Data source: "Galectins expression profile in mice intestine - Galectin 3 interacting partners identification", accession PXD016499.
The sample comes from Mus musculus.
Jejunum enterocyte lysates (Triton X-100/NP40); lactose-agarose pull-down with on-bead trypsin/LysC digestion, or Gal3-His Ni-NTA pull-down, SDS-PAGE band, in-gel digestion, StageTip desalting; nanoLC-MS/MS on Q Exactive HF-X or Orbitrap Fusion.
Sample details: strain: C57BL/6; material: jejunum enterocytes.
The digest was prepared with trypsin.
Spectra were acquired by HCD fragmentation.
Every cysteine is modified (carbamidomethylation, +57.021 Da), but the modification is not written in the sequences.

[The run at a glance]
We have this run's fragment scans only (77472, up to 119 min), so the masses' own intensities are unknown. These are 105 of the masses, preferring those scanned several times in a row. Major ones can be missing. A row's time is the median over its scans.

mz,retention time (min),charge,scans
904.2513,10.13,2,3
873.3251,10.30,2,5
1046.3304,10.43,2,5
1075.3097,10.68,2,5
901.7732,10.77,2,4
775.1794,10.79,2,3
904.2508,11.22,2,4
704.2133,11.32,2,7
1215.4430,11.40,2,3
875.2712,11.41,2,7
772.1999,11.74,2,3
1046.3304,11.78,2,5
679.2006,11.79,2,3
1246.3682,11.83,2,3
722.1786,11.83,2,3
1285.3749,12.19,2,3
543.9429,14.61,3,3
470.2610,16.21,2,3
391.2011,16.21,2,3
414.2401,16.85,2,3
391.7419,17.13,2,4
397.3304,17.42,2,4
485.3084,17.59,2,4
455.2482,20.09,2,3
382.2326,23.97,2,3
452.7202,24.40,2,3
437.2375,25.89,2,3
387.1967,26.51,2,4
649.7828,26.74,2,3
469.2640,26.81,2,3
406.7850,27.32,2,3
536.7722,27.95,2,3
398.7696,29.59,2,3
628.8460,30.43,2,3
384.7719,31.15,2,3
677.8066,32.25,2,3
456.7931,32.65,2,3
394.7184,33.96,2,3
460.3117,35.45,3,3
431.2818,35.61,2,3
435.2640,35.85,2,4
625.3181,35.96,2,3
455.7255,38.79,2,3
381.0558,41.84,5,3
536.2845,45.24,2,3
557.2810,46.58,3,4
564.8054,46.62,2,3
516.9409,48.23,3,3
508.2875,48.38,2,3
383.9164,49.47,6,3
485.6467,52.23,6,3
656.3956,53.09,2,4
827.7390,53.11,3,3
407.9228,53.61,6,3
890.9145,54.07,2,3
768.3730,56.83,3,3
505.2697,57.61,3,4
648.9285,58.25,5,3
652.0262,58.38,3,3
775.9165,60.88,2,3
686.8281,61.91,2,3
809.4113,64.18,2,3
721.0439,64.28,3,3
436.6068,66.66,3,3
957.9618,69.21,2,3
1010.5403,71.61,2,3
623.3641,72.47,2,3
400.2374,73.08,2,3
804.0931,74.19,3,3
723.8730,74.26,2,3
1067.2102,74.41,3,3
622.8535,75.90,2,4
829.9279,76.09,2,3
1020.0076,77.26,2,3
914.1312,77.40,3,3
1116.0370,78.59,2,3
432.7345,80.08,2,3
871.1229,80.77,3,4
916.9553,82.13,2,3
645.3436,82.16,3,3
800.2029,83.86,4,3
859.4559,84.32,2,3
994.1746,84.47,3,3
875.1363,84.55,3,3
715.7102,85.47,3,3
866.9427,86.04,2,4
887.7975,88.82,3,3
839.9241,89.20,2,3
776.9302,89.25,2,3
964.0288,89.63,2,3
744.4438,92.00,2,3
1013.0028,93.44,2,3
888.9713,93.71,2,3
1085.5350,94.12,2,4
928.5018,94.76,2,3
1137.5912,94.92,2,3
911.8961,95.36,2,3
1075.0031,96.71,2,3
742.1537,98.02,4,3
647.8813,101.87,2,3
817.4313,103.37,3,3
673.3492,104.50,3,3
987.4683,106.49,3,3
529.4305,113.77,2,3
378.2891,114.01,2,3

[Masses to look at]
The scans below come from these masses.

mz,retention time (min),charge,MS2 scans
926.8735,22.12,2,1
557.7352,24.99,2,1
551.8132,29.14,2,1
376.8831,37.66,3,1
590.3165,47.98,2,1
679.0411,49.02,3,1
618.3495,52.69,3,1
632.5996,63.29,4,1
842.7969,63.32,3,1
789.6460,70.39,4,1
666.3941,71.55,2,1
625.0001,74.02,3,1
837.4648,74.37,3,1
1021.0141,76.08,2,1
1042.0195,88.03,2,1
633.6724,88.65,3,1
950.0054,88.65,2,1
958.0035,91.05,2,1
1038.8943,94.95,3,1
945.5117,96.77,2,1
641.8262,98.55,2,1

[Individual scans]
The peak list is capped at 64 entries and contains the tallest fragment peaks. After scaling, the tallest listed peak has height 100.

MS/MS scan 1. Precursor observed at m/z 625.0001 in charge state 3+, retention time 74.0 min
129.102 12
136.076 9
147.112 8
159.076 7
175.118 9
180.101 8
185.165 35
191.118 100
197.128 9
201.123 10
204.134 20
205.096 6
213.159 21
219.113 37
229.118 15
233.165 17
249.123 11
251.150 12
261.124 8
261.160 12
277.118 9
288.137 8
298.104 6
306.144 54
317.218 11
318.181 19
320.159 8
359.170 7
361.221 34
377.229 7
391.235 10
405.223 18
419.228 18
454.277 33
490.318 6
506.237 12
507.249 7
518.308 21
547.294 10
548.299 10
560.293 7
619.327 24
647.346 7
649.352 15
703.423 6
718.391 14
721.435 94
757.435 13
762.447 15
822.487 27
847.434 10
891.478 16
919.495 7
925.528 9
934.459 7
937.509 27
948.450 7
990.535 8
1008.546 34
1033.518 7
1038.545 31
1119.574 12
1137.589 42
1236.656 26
Candidate peptides:
1. AFTGFIVEADTPGIHIGK [0.99]
Explained peaks: {"y1": 147.112, "y2": 204.134, "y3": 317.218, "y4": 454.277, "y7": 721.435, "y7++": 361.221, "y8": 822.487, "y9": 937.509, "y10": 1008.546, "y11": 1137.589, "y12": 1236.656, "b2": 219.113, "b3": 320.159, "y1-H2O": 129.102, "y9-H2O": 919.495, "y10-H2O": 990.535, "y11-H2O": 1119.574, "y11-H2O++": 560.293, "b4-H2O": 359.170, "b5-H2O": 506.237, "b7-H2O": 718.391, "b8-H2O": 847.434, "a2": 191.118, "precursor-NH3+++": 619.327, "internal TG": 159.076, "internal IV-CO": 185.165, "internal VE-CO": 201.123, "internal GF": 205.096, "internal IV": 213.159, "internal VE": 229.118, "internal FI-CO": 233.165, "internal FT": 249.123, "internal IH": 251.150, "internal FI": 261.160, "internal FTG": 306.144, "internal GFI": 318.181, "internal PGIH": 405.223, "internal TGFI": 419.228, "internal PGIHI": 518.308}

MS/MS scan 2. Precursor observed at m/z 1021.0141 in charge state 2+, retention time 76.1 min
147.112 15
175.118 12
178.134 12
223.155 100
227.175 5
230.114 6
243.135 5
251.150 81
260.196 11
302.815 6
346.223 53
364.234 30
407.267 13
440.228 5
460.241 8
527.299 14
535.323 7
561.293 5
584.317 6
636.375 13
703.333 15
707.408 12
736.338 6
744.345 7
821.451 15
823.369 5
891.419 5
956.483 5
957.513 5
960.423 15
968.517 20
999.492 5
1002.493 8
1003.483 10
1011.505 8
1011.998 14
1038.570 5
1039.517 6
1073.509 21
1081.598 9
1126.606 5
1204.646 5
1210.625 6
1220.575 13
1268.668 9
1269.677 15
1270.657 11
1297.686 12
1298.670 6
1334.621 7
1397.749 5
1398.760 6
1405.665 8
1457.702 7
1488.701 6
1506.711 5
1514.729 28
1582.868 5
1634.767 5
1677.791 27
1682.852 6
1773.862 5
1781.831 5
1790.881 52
Candidate peptides:
1. HILYGCSEIFNATQFIK [0.99]
Explained peaks: {"y1": 147.112, "y2": 260.196, "y3": 407.267, "y4": 535.323, "y5": 636.375, "y6": 707.408, "y7": 821.451, "y8": 968.517, "y9": 1081.598, "y11": 1297.686, "y12": 1457.702, "y13": 1514.729, "y14": 1677.791, "y15": 1790.881, "b2": 251.150, "b3": 364.234, "b4": 527.299, "b5": 584.317, "b6": 744.345, "b8": 960.423, "b9": 1073.509, "b10": 1220.575, "b11": 1334.621, "b12": 1405.665, "b12++": 703.333, "b13": 1506.711, "b14": 1634.767, "b15": 1781.831, "b15++": 891.419, "y15-NH3": 1773.862, "b3-H2O": 346.223, "b13-H2O": 1488.701, "a2": 223.155, "precursor-H2O++": 1011.998, "internal IL": 227.175, "internal TQ": 230.114, "internal EI": 243.135}

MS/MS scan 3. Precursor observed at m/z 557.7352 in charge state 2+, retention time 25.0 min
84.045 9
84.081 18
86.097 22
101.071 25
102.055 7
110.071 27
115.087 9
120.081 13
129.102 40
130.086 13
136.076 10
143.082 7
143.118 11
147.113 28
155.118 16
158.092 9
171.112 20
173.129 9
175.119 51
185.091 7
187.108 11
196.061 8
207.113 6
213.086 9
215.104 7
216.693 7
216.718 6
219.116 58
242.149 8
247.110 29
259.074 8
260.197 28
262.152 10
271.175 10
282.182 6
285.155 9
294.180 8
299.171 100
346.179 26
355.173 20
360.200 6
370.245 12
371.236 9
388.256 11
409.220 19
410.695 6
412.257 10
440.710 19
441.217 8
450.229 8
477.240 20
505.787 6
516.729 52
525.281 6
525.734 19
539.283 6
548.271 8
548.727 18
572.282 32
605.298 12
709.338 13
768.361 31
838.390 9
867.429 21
Candidate peptides:
1. EM(+15.99)EHYFSR [0.99]
Explained peaks: {"y1": 175.119, "y2": 262.152, "y3": 409.220, "y4": 572.282, "y5": 709.338, "y5++": 355.173, "y6": 838.390, "y1-NH3": 158.092, "y6-H2O++": 410.695, "b2-CH4SO": 213.086, "b2-H2O": 259.074, "a1": 102.055, "precursor-CH4SO++": 525.734, "precursor-H2O++": 548.727, "E-H2O immonium": 84.045, "H immonium": 110.071, "F immonium": 120.081, "Y immonium": 136.076}
Likely co-fragmented peptide: M(+15.99)VVYQGGTSR, charge 2, m/z 557.27; its peaks: b2 247.110, b3 346.179, y5 477.240, y6 605.298, y7 768.361, y8 867.429

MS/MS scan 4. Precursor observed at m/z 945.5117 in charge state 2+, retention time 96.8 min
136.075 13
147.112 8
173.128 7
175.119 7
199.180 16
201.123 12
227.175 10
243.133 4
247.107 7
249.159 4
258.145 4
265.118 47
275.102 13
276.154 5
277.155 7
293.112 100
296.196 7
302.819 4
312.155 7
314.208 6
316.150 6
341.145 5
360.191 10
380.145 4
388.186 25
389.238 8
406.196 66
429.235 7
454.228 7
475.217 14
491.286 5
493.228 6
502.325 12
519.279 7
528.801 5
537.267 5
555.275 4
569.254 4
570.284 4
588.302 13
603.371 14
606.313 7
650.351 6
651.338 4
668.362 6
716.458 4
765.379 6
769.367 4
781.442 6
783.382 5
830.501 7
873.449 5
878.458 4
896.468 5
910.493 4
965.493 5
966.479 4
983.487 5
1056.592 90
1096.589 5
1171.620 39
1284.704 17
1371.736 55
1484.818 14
Candidate peptides:
1. EYLISLDPENLTLLEK [0.99]
Explained peaks: {"y1": 147.112, "y2": 276.154, "y3": 389.238, "y4": 502.325, "y5": 603.371, "y6": 716.458, "y7": 830.501, "y9": 1056.592, "y9++": 528.801, "y10": 1171.620, "y11": 1284.704, "y12": 1371.736, "y13": 1484.818, "b2": 293.112, "b3": 406.196, "b4": 519.279, "b5": 606.313, "y2-H2O": 258.145, "b2-H2O": 275.102, "b3-H2O": 388.186, "b5-H2O": 588.302, "a2": 265.118, "a4": 491.286, "internal IS-CO": 173.128, "internal LI-CO": 199.180, "internal IS": 201.123, "internal LI": 227.175, "internal LE": 243.133, "internal YL-CO": 249.159, "internal YL": 277.155, "internal LIS-H2O": 296.196, "internal LIS": 314.208, "internal SLD": 316.150, "internal PEN": 341.145, "internal ISLD": 429.235, "internal PENL": 454.228, "internal PENLT": 555.275, "internal PENLTL": 668.362, "Y immonium": 136.075}

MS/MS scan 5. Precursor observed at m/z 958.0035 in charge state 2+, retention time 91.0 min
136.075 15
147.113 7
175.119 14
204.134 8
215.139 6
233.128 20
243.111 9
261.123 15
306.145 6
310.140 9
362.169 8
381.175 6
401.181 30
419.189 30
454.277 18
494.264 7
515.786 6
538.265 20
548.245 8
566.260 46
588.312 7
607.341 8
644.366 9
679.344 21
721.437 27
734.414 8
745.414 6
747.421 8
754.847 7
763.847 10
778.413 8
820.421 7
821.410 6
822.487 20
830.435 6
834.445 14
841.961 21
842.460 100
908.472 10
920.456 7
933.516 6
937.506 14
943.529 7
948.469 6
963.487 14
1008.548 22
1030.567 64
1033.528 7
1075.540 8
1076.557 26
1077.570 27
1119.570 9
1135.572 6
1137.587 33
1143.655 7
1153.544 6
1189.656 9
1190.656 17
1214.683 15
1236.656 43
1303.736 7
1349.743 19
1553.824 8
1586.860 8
Compared with scan 1, the neutral mass is about 42.01 Da heavier. Recurring here: scan 1's y2, y4, y7, y8, y9, y10, y11 and y12. Shifted by that mass: that scan's b2 to 261.123, b3 to 362.169.
Candidate peptides:
1. (+42.01)-AFTGFIVEADTPGIHIGK [0.90]
Explained peaks: {"y1": 147.113, "y2": 204.134, "y4": 454.277, "y7": 721.437, "y8": 822.487, "y9": 937.506, "y10": 1008.548, "y11": 1137.587, "y12": 1236.656, "y13": 1349.743, "y15": 1553.824, "b2": 261.123, "b3": 362.169, "b4": 419.189, "b5": 566.260, "b6": 679.344, "b7": 778.413, "y11-H2O": 1119.570, "b2-H2O": 243.111, "b4-H2O": 401.181, "b5-H2O": 548.245, "a2": 233.128, "a5": 538.265, "internal FTG": 306.145}

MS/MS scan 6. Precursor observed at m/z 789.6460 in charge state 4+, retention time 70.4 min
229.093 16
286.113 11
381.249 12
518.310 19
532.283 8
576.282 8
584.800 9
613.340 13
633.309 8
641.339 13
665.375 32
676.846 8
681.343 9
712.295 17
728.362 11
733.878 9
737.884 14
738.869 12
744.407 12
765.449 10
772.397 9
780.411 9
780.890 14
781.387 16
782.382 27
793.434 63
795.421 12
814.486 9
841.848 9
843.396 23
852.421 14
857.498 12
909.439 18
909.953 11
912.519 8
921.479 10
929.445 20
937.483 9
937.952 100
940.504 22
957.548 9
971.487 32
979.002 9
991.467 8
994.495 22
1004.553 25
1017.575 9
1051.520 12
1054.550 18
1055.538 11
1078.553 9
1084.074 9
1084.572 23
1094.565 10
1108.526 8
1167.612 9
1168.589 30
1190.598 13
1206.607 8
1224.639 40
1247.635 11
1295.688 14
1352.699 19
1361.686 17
Candidate peptides:
1. RLFTFQFNNLGNNDINYIKDDTSHIR [0.99]
Explained peaks: {"y5": 613.340, "y6": 728.362, "y7": 843.396, "y8": 971.487, "y9": 1084.572, "y10": 1247.635, "y11": 1361.686, "y11++": 681.343, "y12++": 737.884, "y14++": 852.421, "y15++": 909.439, "y16++": 937.952, "y17++": 994.495, "y18++": 1051.520, "y19++": 1108.526, "b4": 518.310, "b5": 665.375, "b6": 793.434, "b7": 940.504, "b8": 1054.550, "b9": 1168.589, "b9++": 584.800, "b10++": 641.339, "y16-NH3++": 929.445, "b9-NH3++": 576.282, "internal NN": 229.093, "internal GNN": 286.113}

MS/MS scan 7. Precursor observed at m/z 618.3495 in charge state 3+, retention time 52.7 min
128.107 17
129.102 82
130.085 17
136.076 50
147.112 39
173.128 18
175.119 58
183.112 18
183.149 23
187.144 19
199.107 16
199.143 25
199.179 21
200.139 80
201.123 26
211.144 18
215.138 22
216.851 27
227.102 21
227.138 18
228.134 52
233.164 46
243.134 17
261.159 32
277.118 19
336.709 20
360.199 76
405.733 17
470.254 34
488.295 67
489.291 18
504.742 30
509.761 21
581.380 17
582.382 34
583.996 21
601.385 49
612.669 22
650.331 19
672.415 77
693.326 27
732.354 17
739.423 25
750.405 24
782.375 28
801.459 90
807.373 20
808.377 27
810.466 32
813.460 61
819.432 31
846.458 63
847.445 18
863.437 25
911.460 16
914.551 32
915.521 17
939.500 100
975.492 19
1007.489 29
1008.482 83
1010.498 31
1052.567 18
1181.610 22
Candidate peptides:
1. NINRLQAEIEALKGQR [0.99]
Explained peaks: {"y1": 175.119, "y3": 360.199, "y4": 488.295, "y5": 601.385, "y6": 672.415, "y6++": 336.709, "y7": 801.459, "y8": 914.551, "y14++": 813.460, "b2": 228.134, "b6": 739.423, "b7": 810.466, "b7++": 405.733, "b8": 939.500, "b8++": 470.254, "a2": 200.139, "precursor-NH3+++": 612.669, "internal EI-CO": 215.138, "internal EI": 243.134}

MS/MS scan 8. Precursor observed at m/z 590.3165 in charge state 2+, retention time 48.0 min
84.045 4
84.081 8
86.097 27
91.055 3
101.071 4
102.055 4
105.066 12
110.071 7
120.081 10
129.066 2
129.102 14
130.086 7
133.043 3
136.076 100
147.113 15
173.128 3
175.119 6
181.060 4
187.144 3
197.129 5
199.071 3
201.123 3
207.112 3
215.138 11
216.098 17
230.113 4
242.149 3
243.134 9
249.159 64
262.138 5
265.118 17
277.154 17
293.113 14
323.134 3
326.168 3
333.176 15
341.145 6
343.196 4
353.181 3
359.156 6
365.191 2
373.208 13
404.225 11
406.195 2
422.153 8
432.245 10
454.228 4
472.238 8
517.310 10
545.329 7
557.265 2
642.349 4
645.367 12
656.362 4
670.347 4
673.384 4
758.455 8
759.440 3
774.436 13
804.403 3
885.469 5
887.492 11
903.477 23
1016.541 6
Candidate peptides:
1. YLETQLVADK [0.99]
Explained peaks: {"y1": 147.113, "y2": 262.138, "y3": 333.176, "y4": 432.245, "y5": 545.329, "y6": 673.384, "y7": 774.436, "y8": 903.477, "b2": 277.154, "b3": 406.195, "y1-H2O": 129.102, "y1-NH3": 130.086, "y6-NH3": 656.362, "y8-H2O": 885.469, "a2": 249.159, "internal LE-CO": 215.138, "internal TQ": 230.113, "internal QL": 242.149, "internal LE": 243.134, "internal ETQ-H2O": 341.145, "internal TQL": 343.196, "internal ETQ": 359.156, "internal LETQ": 472.238, "E-H2O immonium": 84.045, "K-NH3 immonium": 84.081, "L/I immonium": 86.097, "Q immonium": 101.071, "E immonium": 102.055, "Y immonium": 136.076}
Likely co-fragmented peptide: YEELQITAGR, charge 2, m/z 590.30; its peaks: y1 175.119, b2 293.113, y4 404.225, b3 422.153, y5 517.310, y6 645.367, y7 758.455, y8 887.492, y9 1016.541

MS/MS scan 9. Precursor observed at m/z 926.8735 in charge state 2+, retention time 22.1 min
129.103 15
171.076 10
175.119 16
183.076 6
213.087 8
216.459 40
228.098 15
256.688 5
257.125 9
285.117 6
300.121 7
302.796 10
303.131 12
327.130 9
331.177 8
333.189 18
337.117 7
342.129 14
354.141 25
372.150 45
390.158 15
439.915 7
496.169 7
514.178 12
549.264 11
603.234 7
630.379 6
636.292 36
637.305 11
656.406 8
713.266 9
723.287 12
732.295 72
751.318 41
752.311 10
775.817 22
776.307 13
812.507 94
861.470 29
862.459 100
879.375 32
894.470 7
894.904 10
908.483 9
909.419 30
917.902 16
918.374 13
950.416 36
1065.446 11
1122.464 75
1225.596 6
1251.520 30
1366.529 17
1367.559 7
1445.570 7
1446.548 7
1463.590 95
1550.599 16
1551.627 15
Candidate peptides:
1. GSGTSPDEGDAQDSSESAR [0.99]
Explained peaks: {"y1": 175.119, "y3": 333.189, "y5": 549.264, "y6": 636.292, "y7": 751.318, "y8": 879.375, "y9": 950.416, "y10": 1065.446, "y11": 1122.464, "y12": 1251.520, "y13": 1366.529, "y14": 1463.590, "y14++": 732.295, "y15": 1550.599, "y15++": 775.817, "b4": 303.131, "b5": 390.158, "y14-H2O": 1445.570, "y14-NH3": 1446.548, "y14-H2O++": 723.287, "b4-H2O": 285.117, "b5-H2O": 372.150, "b8-H2O": 713.266, "precursor-NH3++": 918.374, "internal PD": 213.087, "internal SPD": 300.121, "internal PDE": 342.129, "internal PDEGD": 514.178}

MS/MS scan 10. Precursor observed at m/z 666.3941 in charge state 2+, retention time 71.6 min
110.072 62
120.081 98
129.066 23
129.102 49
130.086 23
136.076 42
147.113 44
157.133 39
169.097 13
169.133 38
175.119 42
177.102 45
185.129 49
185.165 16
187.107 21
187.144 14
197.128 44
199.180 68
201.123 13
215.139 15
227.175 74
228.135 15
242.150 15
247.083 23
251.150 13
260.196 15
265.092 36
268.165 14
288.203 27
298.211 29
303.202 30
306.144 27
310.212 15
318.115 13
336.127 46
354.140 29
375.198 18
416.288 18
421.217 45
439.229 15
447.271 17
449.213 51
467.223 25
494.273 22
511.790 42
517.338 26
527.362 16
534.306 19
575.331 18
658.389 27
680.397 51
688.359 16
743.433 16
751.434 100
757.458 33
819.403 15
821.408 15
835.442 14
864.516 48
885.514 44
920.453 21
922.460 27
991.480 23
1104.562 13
Candidate peptides:
1. (+26.02)-LGLHQVLQELR [0.85]
2. anything else [0.15]
Explained peaks: {"y1": 175.119, "y2": 288.203, "y5": 658.389, "y6": 757.458, "y7": 885.514, "y8++": 511.790, "b2": 197.128, "b3": 310.212, "b4": 447.271, "b5": 575.331, "a2": 169.133, "H immonium": 110.072}

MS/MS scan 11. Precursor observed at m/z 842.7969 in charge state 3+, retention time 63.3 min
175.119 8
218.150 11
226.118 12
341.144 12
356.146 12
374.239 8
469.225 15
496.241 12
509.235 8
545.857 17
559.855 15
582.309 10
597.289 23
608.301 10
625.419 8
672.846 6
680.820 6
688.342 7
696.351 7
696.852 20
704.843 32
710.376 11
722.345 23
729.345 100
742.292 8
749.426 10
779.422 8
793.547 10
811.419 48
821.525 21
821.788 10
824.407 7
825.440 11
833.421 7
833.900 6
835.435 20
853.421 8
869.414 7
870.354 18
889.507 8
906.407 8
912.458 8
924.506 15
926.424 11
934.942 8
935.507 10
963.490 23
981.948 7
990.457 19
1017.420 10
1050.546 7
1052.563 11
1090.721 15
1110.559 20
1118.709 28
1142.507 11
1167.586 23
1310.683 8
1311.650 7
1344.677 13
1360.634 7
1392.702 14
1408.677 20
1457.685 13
Candidate peptides:
1. RILNKPVPSLPNM(+15.99)DSVFAEAIAK [0.90]
Explained peaks: {"y2": 218.150, "y7": 749.426, "y9": 935.507, "y10": 1050.546, "y12": 1311.650, "y13": 1408.677, "y13++": 704.843, "y16++": 853.421, "b5": 625.419, "b7": 821.525, "b10": 1118.709, "b10++": 559.855, "y13-CH4SO": 1344.677, "y13-CH4SO++": 672.846}
Likely co-fragmented peptide: LEHEVNIQFPDKDDGNQPQDQITITGYEK, charge 4, m/z 843.66; its peaks: y4 496.241, b4 509.235, y5 597.289, b5 608.301, y6 710.376, b6 722.345, y7 811.419, b7 835.435, y8 924.506, b8 963.490, y9 1052.563, b9 1110.559, y10 1167.586, y12 1392.702

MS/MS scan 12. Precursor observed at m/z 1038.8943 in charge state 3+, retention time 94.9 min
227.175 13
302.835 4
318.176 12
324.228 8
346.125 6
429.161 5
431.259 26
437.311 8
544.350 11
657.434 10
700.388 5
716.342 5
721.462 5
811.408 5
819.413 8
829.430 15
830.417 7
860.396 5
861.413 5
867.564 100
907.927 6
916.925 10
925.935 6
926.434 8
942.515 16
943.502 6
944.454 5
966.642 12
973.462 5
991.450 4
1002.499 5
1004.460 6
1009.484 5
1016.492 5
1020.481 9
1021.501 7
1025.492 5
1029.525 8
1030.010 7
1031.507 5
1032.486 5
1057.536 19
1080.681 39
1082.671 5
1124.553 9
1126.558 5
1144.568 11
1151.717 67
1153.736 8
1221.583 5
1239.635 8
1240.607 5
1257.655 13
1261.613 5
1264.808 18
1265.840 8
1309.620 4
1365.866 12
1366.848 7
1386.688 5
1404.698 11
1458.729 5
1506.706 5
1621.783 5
Candidate peptides:
1. LLESKEELDSLM(+15.99)TDETIANVPILILGNK [0.90]
Explained peaks: {"y3": 318.176, "y4": 431.259, "y5": 544.350, "y6": 657.434, "y8": 867.564, "y9": 966.642, "y10": 1080.681, "y11": 1151.717, "y12": 1264.808, "y13": 1365.866, "b2": 227.175, "b6": 700.388, "b7": 829.430, "b8": 942.515, "b9": 1057.536, "b10": 1144.568, "b11": 1257.655, "b12": 1404.698, "b16++": 925.935, "b20++": 1124.553, "b7-H2O": 811.408, "b10-H2O": 1126.558, "b11-H2O": 1239.635, "b11-NH3": 1240.607, "b12-H2O": 1386.688, "b16-H2O++": 916.925, "b17-H2O++": 973.462, "b18-NH3++": 1009.484, "internal PIL": 324.228, "internal TDE": 346.125, "internal PILI": 437.311, "b16++ 13C": 926.434}

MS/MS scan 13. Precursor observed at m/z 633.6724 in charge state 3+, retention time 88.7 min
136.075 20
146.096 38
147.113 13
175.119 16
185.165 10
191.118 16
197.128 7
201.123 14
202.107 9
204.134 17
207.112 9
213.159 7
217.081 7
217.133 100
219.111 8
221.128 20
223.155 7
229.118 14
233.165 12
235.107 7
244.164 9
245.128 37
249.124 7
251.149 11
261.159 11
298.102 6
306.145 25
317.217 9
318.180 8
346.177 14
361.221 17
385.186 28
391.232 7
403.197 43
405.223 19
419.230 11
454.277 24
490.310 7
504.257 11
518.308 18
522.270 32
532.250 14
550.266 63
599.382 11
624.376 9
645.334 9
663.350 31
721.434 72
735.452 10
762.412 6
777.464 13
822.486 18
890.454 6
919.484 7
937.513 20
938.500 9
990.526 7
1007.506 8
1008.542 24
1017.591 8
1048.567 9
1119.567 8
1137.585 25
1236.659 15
Compared with scan 1, this peptide measures about 26.02 Da heavier. Shared peaks include scan 1's y4, y7, y7++, y8, y9, y10, y11 and y12. Shifted by that mass: scan 1's b2 to 245.128, b3 to 346.177.
Candidate peptides:
1. (+26.02)-AFTGFIVEADTPGIHIGK [0.90]
Explained peaks: {"y1": 147.113, "y2": 204.134, "y3": 317.217, "y4": 454.277, "y6": 624.376, "y7": 721.434, "y7++": 361.221, "y8": 822.486, "y9": 937.513, "y10": 1008.542, "y11": 1137.585, "y12": 1236.659, "b2": 245.128, "b3": 346.177, "b4": 403.197, "b5": 550.266, "b6": 663.350, "b7": 762.412, "y10-H2O": 990.526, "y11-H2O": 1119.567, "b4-H2O": 385.186, "b5-H2O": 532.250, "b6-H2O": 645.334, "a2": 217.133, "a3": 318.180, "a5": 522.270, "internal IV-CO": 185.165, "internal VE-CO": 201.123, "internal IV": 213.159, "internal DT": 217.081, "internal FT-CO": 221.128, "internal IH-CO": 223.155, "internal VE": 229.118, "internal FI-CO": 233.165, "internal FT": 249.124, "internal IH": 251.149, "internal FI": 261.159, "internal FTG": 306.145, "internal PGIH": 405.223, "internal TGFI": 419.230, "internal PGIHI": 518.308}

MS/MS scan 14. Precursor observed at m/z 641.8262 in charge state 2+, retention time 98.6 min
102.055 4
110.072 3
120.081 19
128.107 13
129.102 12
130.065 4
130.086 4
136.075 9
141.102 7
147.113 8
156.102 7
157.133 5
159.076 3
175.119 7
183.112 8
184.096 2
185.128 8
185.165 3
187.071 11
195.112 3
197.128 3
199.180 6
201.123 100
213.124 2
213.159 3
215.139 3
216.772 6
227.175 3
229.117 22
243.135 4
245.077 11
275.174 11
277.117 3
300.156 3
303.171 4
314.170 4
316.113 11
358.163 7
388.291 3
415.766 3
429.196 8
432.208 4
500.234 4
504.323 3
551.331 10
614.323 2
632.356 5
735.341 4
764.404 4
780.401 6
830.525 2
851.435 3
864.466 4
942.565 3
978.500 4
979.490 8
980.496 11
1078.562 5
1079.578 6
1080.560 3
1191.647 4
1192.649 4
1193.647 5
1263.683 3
Candidate peptides:
1. (+42.01)-LFEAPNFFQK [0.90]
Explained peaks: {"y1": 147.113, "y2": 275.174, "y6": 780.401, "y7": 851.435, "y8": 980.496, "b1": 156.102, "b2": 303.171, "b3": 432.208, "y1-H2O": 129.102, "y1-NH3": 130.086, "a1": 128.107, "E immonium": 102.055, "F immonium": 120.081}

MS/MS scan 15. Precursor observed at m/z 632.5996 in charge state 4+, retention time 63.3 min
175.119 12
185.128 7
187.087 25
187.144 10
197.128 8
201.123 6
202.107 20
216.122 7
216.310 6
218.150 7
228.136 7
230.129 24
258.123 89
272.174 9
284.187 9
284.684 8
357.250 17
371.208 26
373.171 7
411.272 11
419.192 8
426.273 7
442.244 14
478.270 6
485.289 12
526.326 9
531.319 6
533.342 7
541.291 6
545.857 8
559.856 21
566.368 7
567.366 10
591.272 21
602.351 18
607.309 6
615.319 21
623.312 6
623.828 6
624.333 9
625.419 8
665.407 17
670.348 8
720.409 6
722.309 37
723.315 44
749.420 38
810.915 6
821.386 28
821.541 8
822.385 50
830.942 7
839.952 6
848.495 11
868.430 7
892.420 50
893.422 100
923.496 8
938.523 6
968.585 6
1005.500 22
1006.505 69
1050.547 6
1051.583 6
Candidate peptides:
1. RILNKPVPSLPNM(+15.99)DSVFAEAIAK with an M+1 precursor [0.90]
Explained peaks: {"y2": 218.150, "y5": 531.319, "y6": 602.351, "y7": 749.420, "y8": 848.495, "y10": 1050.547, "b5": 625.419, "b7": 821.541, "b7++": 411.272, "b10++": 559.856, "b12++": 665.407, "b15++": 839.952, "y2-NH3": 201.123, "b15-H2O++": 830.942}

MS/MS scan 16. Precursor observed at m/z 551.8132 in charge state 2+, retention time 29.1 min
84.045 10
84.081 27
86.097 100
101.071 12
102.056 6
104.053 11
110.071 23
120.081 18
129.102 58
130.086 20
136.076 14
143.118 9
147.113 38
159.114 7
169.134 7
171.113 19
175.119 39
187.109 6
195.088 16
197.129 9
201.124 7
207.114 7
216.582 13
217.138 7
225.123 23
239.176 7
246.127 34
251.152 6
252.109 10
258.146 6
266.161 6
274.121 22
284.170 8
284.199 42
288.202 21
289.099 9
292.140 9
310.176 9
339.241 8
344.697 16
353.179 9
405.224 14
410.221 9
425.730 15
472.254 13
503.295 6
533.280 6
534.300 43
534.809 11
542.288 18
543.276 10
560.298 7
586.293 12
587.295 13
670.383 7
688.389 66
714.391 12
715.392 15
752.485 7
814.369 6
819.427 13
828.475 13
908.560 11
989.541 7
Candidate peptides:
1. IGIMPGHIHK [0.99]
Explained peaks: {"y1": 147.113, "y2": 284.170, "y6": 688.389, "y6++": 344.697, "y7": 819.427, "y7++": 410.221, "y9": 989.541, "b2": 171.113, "b3": 284.199, "y1-H2O": 129.102, "y1-NH3": 130.086, "y2-H2O": 266.161, "a2": 143.118, "internal PGH": 292.140, "internal PGHI": 405.224, "K-NH3 immonium": 84.081, "L/I immonium": 86.097, "M immonium": 104.053, "H immonium": 110.071}

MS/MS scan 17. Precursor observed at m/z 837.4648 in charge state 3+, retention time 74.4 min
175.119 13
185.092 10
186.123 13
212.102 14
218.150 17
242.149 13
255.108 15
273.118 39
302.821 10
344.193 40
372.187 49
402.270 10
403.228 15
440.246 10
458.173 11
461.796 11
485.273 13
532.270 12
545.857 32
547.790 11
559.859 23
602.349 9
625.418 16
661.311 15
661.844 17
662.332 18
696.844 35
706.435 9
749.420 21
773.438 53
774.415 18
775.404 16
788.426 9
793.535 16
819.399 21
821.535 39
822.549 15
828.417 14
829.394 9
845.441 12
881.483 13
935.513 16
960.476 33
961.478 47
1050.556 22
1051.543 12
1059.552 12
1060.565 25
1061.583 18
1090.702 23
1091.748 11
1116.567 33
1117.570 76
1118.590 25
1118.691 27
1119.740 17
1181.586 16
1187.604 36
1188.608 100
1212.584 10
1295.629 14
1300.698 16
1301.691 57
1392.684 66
Compared with scan 11, this peptide measures about 16.00 Da lighter. Recurring here: scan 11's b5, b7, b10, b10++, y2, y7, y9 and y10. Shifted by that mass, divided by the ion's charge: scan 11's y12 to 1295.629, y13 to 1392.684, y13++ to 696.844, y16++ to 845.441.
Candidate peptides:
1. RILNKPVPSLPNMDSVFAEAIAK [0.99]
Explained peaks: {"y2": 218.150, "y4": 402.270, "y6": 602.349, "y7": 749.420, "y9": 935.513, "y10": 1050.556, "y11": 1181.586, "y12": 1295.629, "y13": 1392.684, "y13++": 696.844, "y16++": 845.441, "b5": 625.418, "b7": 821.535, "b10": 1118.691, "b10++": 559.859, "b14++": 788.426, "b16++": 881.483, "a7": 793.535, "a10": 1090.702, "internal PNMD": 458.173}
Likely co-fragmented peptide: GTNVIAGVWLEEAGQK, charge 2, m/z 836.44; its peaks: b3 273.118, b4 372.187, y4 403.228, b5 485.273, y5 532.270, y6 661.311, y8 960.476, y9 1059.552, y10 1116.567, y11 1187.604

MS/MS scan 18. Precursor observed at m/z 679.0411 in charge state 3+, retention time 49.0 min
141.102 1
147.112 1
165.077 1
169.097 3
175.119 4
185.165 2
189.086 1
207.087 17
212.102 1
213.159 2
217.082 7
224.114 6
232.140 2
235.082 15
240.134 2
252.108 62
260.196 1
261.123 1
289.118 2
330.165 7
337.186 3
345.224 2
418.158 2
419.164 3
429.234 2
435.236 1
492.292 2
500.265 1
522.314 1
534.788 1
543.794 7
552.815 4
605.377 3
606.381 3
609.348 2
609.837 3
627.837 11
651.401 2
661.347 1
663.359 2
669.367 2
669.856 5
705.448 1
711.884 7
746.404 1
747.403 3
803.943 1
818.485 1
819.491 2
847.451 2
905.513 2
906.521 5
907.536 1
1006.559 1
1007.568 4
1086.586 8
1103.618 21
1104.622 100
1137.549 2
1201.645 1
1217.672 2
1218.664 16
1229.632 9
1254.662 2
Candidate peptides:
1. SELVLAPAPAPAATHSPLHR [0.99]
Explained peaks: {"y1": 175.119, "y4": 522.314, "y5": 609.348, "y6": 746.404, "y7": 847.451, "y10": 1086.586, "y10++": 543.794, "y12": 1254.662, "y12++": 627.837, "y13++": 663.359, "y14++": 711.884, "y15++": 747.403, "y16++": 803.943, "b2": 217.082, "b3": 330.165, "b4": 429.234, "y10-H2O++": 534.788, "a2": 189.086}
Likely co-fragmented peptide: HNPTSNVLFLGR, charge 2, m/z 677.86; its peaks: y2 232.140, b2 252.108, y3 345.224, y4 492.292, y5 605.377, y7 818.485, y8 905.513, y10 1103.618

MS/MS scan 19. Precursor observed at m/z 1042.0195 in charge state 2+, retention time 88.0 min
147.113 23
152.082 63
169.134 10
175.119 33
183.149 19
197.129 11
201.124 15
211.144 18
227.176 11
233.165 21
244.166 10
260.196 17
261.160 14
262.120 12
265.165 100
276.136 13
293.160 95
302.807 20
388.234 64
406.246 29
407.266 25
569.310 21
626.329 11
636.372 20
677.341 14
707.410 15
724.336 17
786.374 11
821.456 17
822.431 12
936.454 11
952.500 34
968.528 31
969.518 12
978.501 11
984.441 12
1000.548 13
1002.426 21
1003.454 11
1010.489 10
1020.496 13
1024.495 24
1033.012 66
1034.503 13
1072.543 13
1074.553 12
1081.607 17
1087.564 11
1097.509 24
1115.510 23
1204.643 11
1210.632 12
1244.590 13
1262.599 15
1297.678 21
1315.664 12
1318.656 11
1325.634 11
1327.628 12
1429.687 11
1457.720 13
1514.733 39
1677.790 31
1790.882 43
Compared with scan 2, the neutral mass is about 42.01 Da heavier. Shared peaks include that scan's y7, y8, y9, y11, y12, y13, y14 and y15. Shifted by that mass: scan 2's b2 to 293.160, b3 to 406.246, b4 to 569.310, b5 to 626.329, b6 to 786.374.
Candidate peptides:
1. (+42.01)-HILYGCSEIFNATQFIK [0.65]
2. anything else [0.35]
Explained peaks: {"y1": 147.113, "y2": 260.196, "y3": 407.266, "y5": 636.372, "y6": 707.410, "y7": 821.456, "y8": 968.528, "y9": 1081.607, "y10": 1210.632, "y11": 1297.678, "y12": 1457.720, "y13": 1514.733, "y14": 1677.790, "y15": 1790.882, "y16++": 952.500, "b2": 293.160, "b3": 406.246, "b4": 569.310, "b5": 626.329, "b6": 786.374, "b8": 1002.426, "b9": 1115.510, "b10": 1262.599, "b12++": 724.336, "b3-H2O": 388.234, "b8-H2O": 984.441, "b9-H2O": 1097.509, "b10-H2O": 1244.590, "a1": 152.082, "a2": 265.165, "precursor-H2O++": 1033.012, "internal IL": 227.176, "internal IF-CO": 233.165, "internal IF": 261.160, "internal FN": 262.120, "internal QF": 276.136}

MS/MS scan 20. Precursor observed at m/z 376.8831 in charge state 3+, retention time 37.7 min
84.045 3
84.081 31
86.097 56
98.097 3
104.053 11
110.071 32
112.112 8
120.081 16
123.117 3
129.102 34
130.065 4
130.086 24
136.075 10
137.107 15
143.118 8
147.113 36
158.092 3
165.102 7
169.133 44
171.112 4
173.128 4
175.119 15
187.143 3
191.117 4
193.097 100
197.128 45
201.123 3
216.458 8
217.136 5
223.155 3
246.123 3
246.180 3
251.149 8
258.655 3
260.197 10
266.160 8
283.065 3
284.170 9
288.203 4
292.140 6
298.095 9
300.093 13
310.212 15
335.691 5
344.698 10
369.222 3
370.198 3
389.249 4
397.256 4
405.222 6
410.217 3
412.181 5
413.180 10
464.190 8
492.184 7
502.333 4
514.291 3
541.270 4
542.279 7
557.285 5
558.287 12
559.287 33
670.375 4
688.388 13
Compared with scan 16, this peptide measures about 26.02 Da heavier. The peaks in common include that scan's y1, y2, y6, y6++ and y7++. Shifted by that mass: that scan's b2 to 197.128, b3 to 310.212.
Candidate peptides:
1. (+26.02)-IGIMPGHIHK [0.85]
2. anything else [0.15]
Explained peaks: {"y1": 147.113, "y2": 284.170, "y3": 397.256, "y6": 688.388, "y6++": 344.698, "y7++": 410.217, "b2": 197.128, "b3": 310.212, "y1-H2O": 129.102, "y1-NH3": 130.086, "y2-H2O": 266.160, "a1": 112.112, "a2": 169.133, "internal PGH": 292.140, "internal PGHI": 405.222, "internal PGHIH": 542.279, "K-NH3 immonium": 84.081, "L/I immonium": 86.097, "M immonium": 104.053, "H immonium": 110.071}

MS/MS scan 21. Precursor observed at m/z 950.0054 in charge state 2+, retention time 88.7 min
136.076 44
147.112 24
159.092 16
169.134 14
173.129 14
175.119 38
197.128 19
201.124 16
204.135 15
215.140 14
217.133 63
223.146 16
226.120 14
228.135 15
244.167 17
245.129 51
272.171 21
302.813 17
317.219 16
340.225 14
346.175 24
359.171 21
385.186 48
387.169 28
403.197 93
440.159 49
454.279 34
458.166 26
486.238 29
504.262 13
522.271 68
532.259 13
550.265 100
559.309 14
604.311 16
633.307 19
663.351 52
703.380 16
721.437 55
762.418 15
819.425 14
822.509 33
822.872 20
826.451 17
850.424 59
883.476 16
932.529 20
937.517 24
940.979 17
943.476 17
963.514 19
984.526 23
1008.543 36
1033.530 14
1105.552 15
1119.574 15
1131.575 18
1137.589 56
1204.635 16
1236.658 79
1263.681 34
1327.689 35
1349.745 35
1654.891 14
Same neutral mass as scan 13, in a different charge state and at about the same time. Shared peaks include that scan's y2, y3, y4, y7, y9, y10, y11 and y12.
Candidate peptides:
1. (+26.02)-AFTGFIVEADTPGIHIGK [0.90]
Explained peaks: {"y1": 147.112, "y2": 204.135, "y3": 317.219, "y4": 454.279, "y7": 721.437, "y9": 937.517, "y10": 1008.543, "y11": 1137.589, "y12": 1236.658, "y13": 1349.745, "y16": 1654.891, "b2": 245.129, "b3": 346.175, "b4": 403.197, "b5": 550.265, "b6": 663.351, "b7": 762.418, "y11-H2O": 1119.574, "y16-NH3++": 819.425, "b4-H2O": 385.186, "b5-H2O": 532.259, "a2": 217.133, "a5": 522.271}

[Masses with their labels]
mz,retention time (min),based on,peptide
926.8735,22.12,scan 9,GSGTSPDEGDAQDSSESAR
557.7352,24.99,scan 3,EM(+15.99)EHYFSR
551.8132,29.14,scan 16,IGIMPGHIHK
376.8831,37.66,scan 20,(+26.02)-IGIMPGHIHK
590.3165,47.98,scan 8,YLETQLVADK
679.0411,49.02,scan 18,SELVLAPAPAPAATHSPLHR
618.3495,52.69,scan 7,NINRLQAEIEALKGQR
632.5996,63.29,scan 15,RILNKPVPSLPNM(+15.99)DSVFAEAIAK with an M+1 precursor
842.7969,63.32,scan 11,RILNKPVPSLPNM(+15.99)DSVFAEAIAK
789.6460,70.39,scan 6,RLFTFQFNNLGNNDINYIKDDTSHIR
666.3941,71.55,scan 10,(+26.02)-LGLHQVLQELR
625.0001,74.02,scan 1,AFTGFIVEADTPGIHIGK
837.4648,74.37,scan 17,RILNKPVPSLPNMDSVFAEAIAK
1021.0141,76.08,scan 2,HILYGCSEIFNATQFIK
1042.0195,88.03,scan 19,(+42.01)-HILYGCSEIFNATQFIK (uncertain)
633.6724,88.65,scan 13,(+26.02)-AFTGFIVEADTPGIHIGK
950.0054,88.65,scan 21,(+26.02)-AFTGFIVEADTPGIHIGK
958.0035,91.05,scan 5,(+42.01)-AFTGFIVEADTPGIHIGK
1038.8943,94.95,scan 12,LLESKEELDSLM(+15.99)TDETIANVPILILGNK
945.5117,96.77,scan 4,EYLISLDPENLTLLEK
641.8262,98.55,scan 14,(+42.01)-LFEAPNFFQK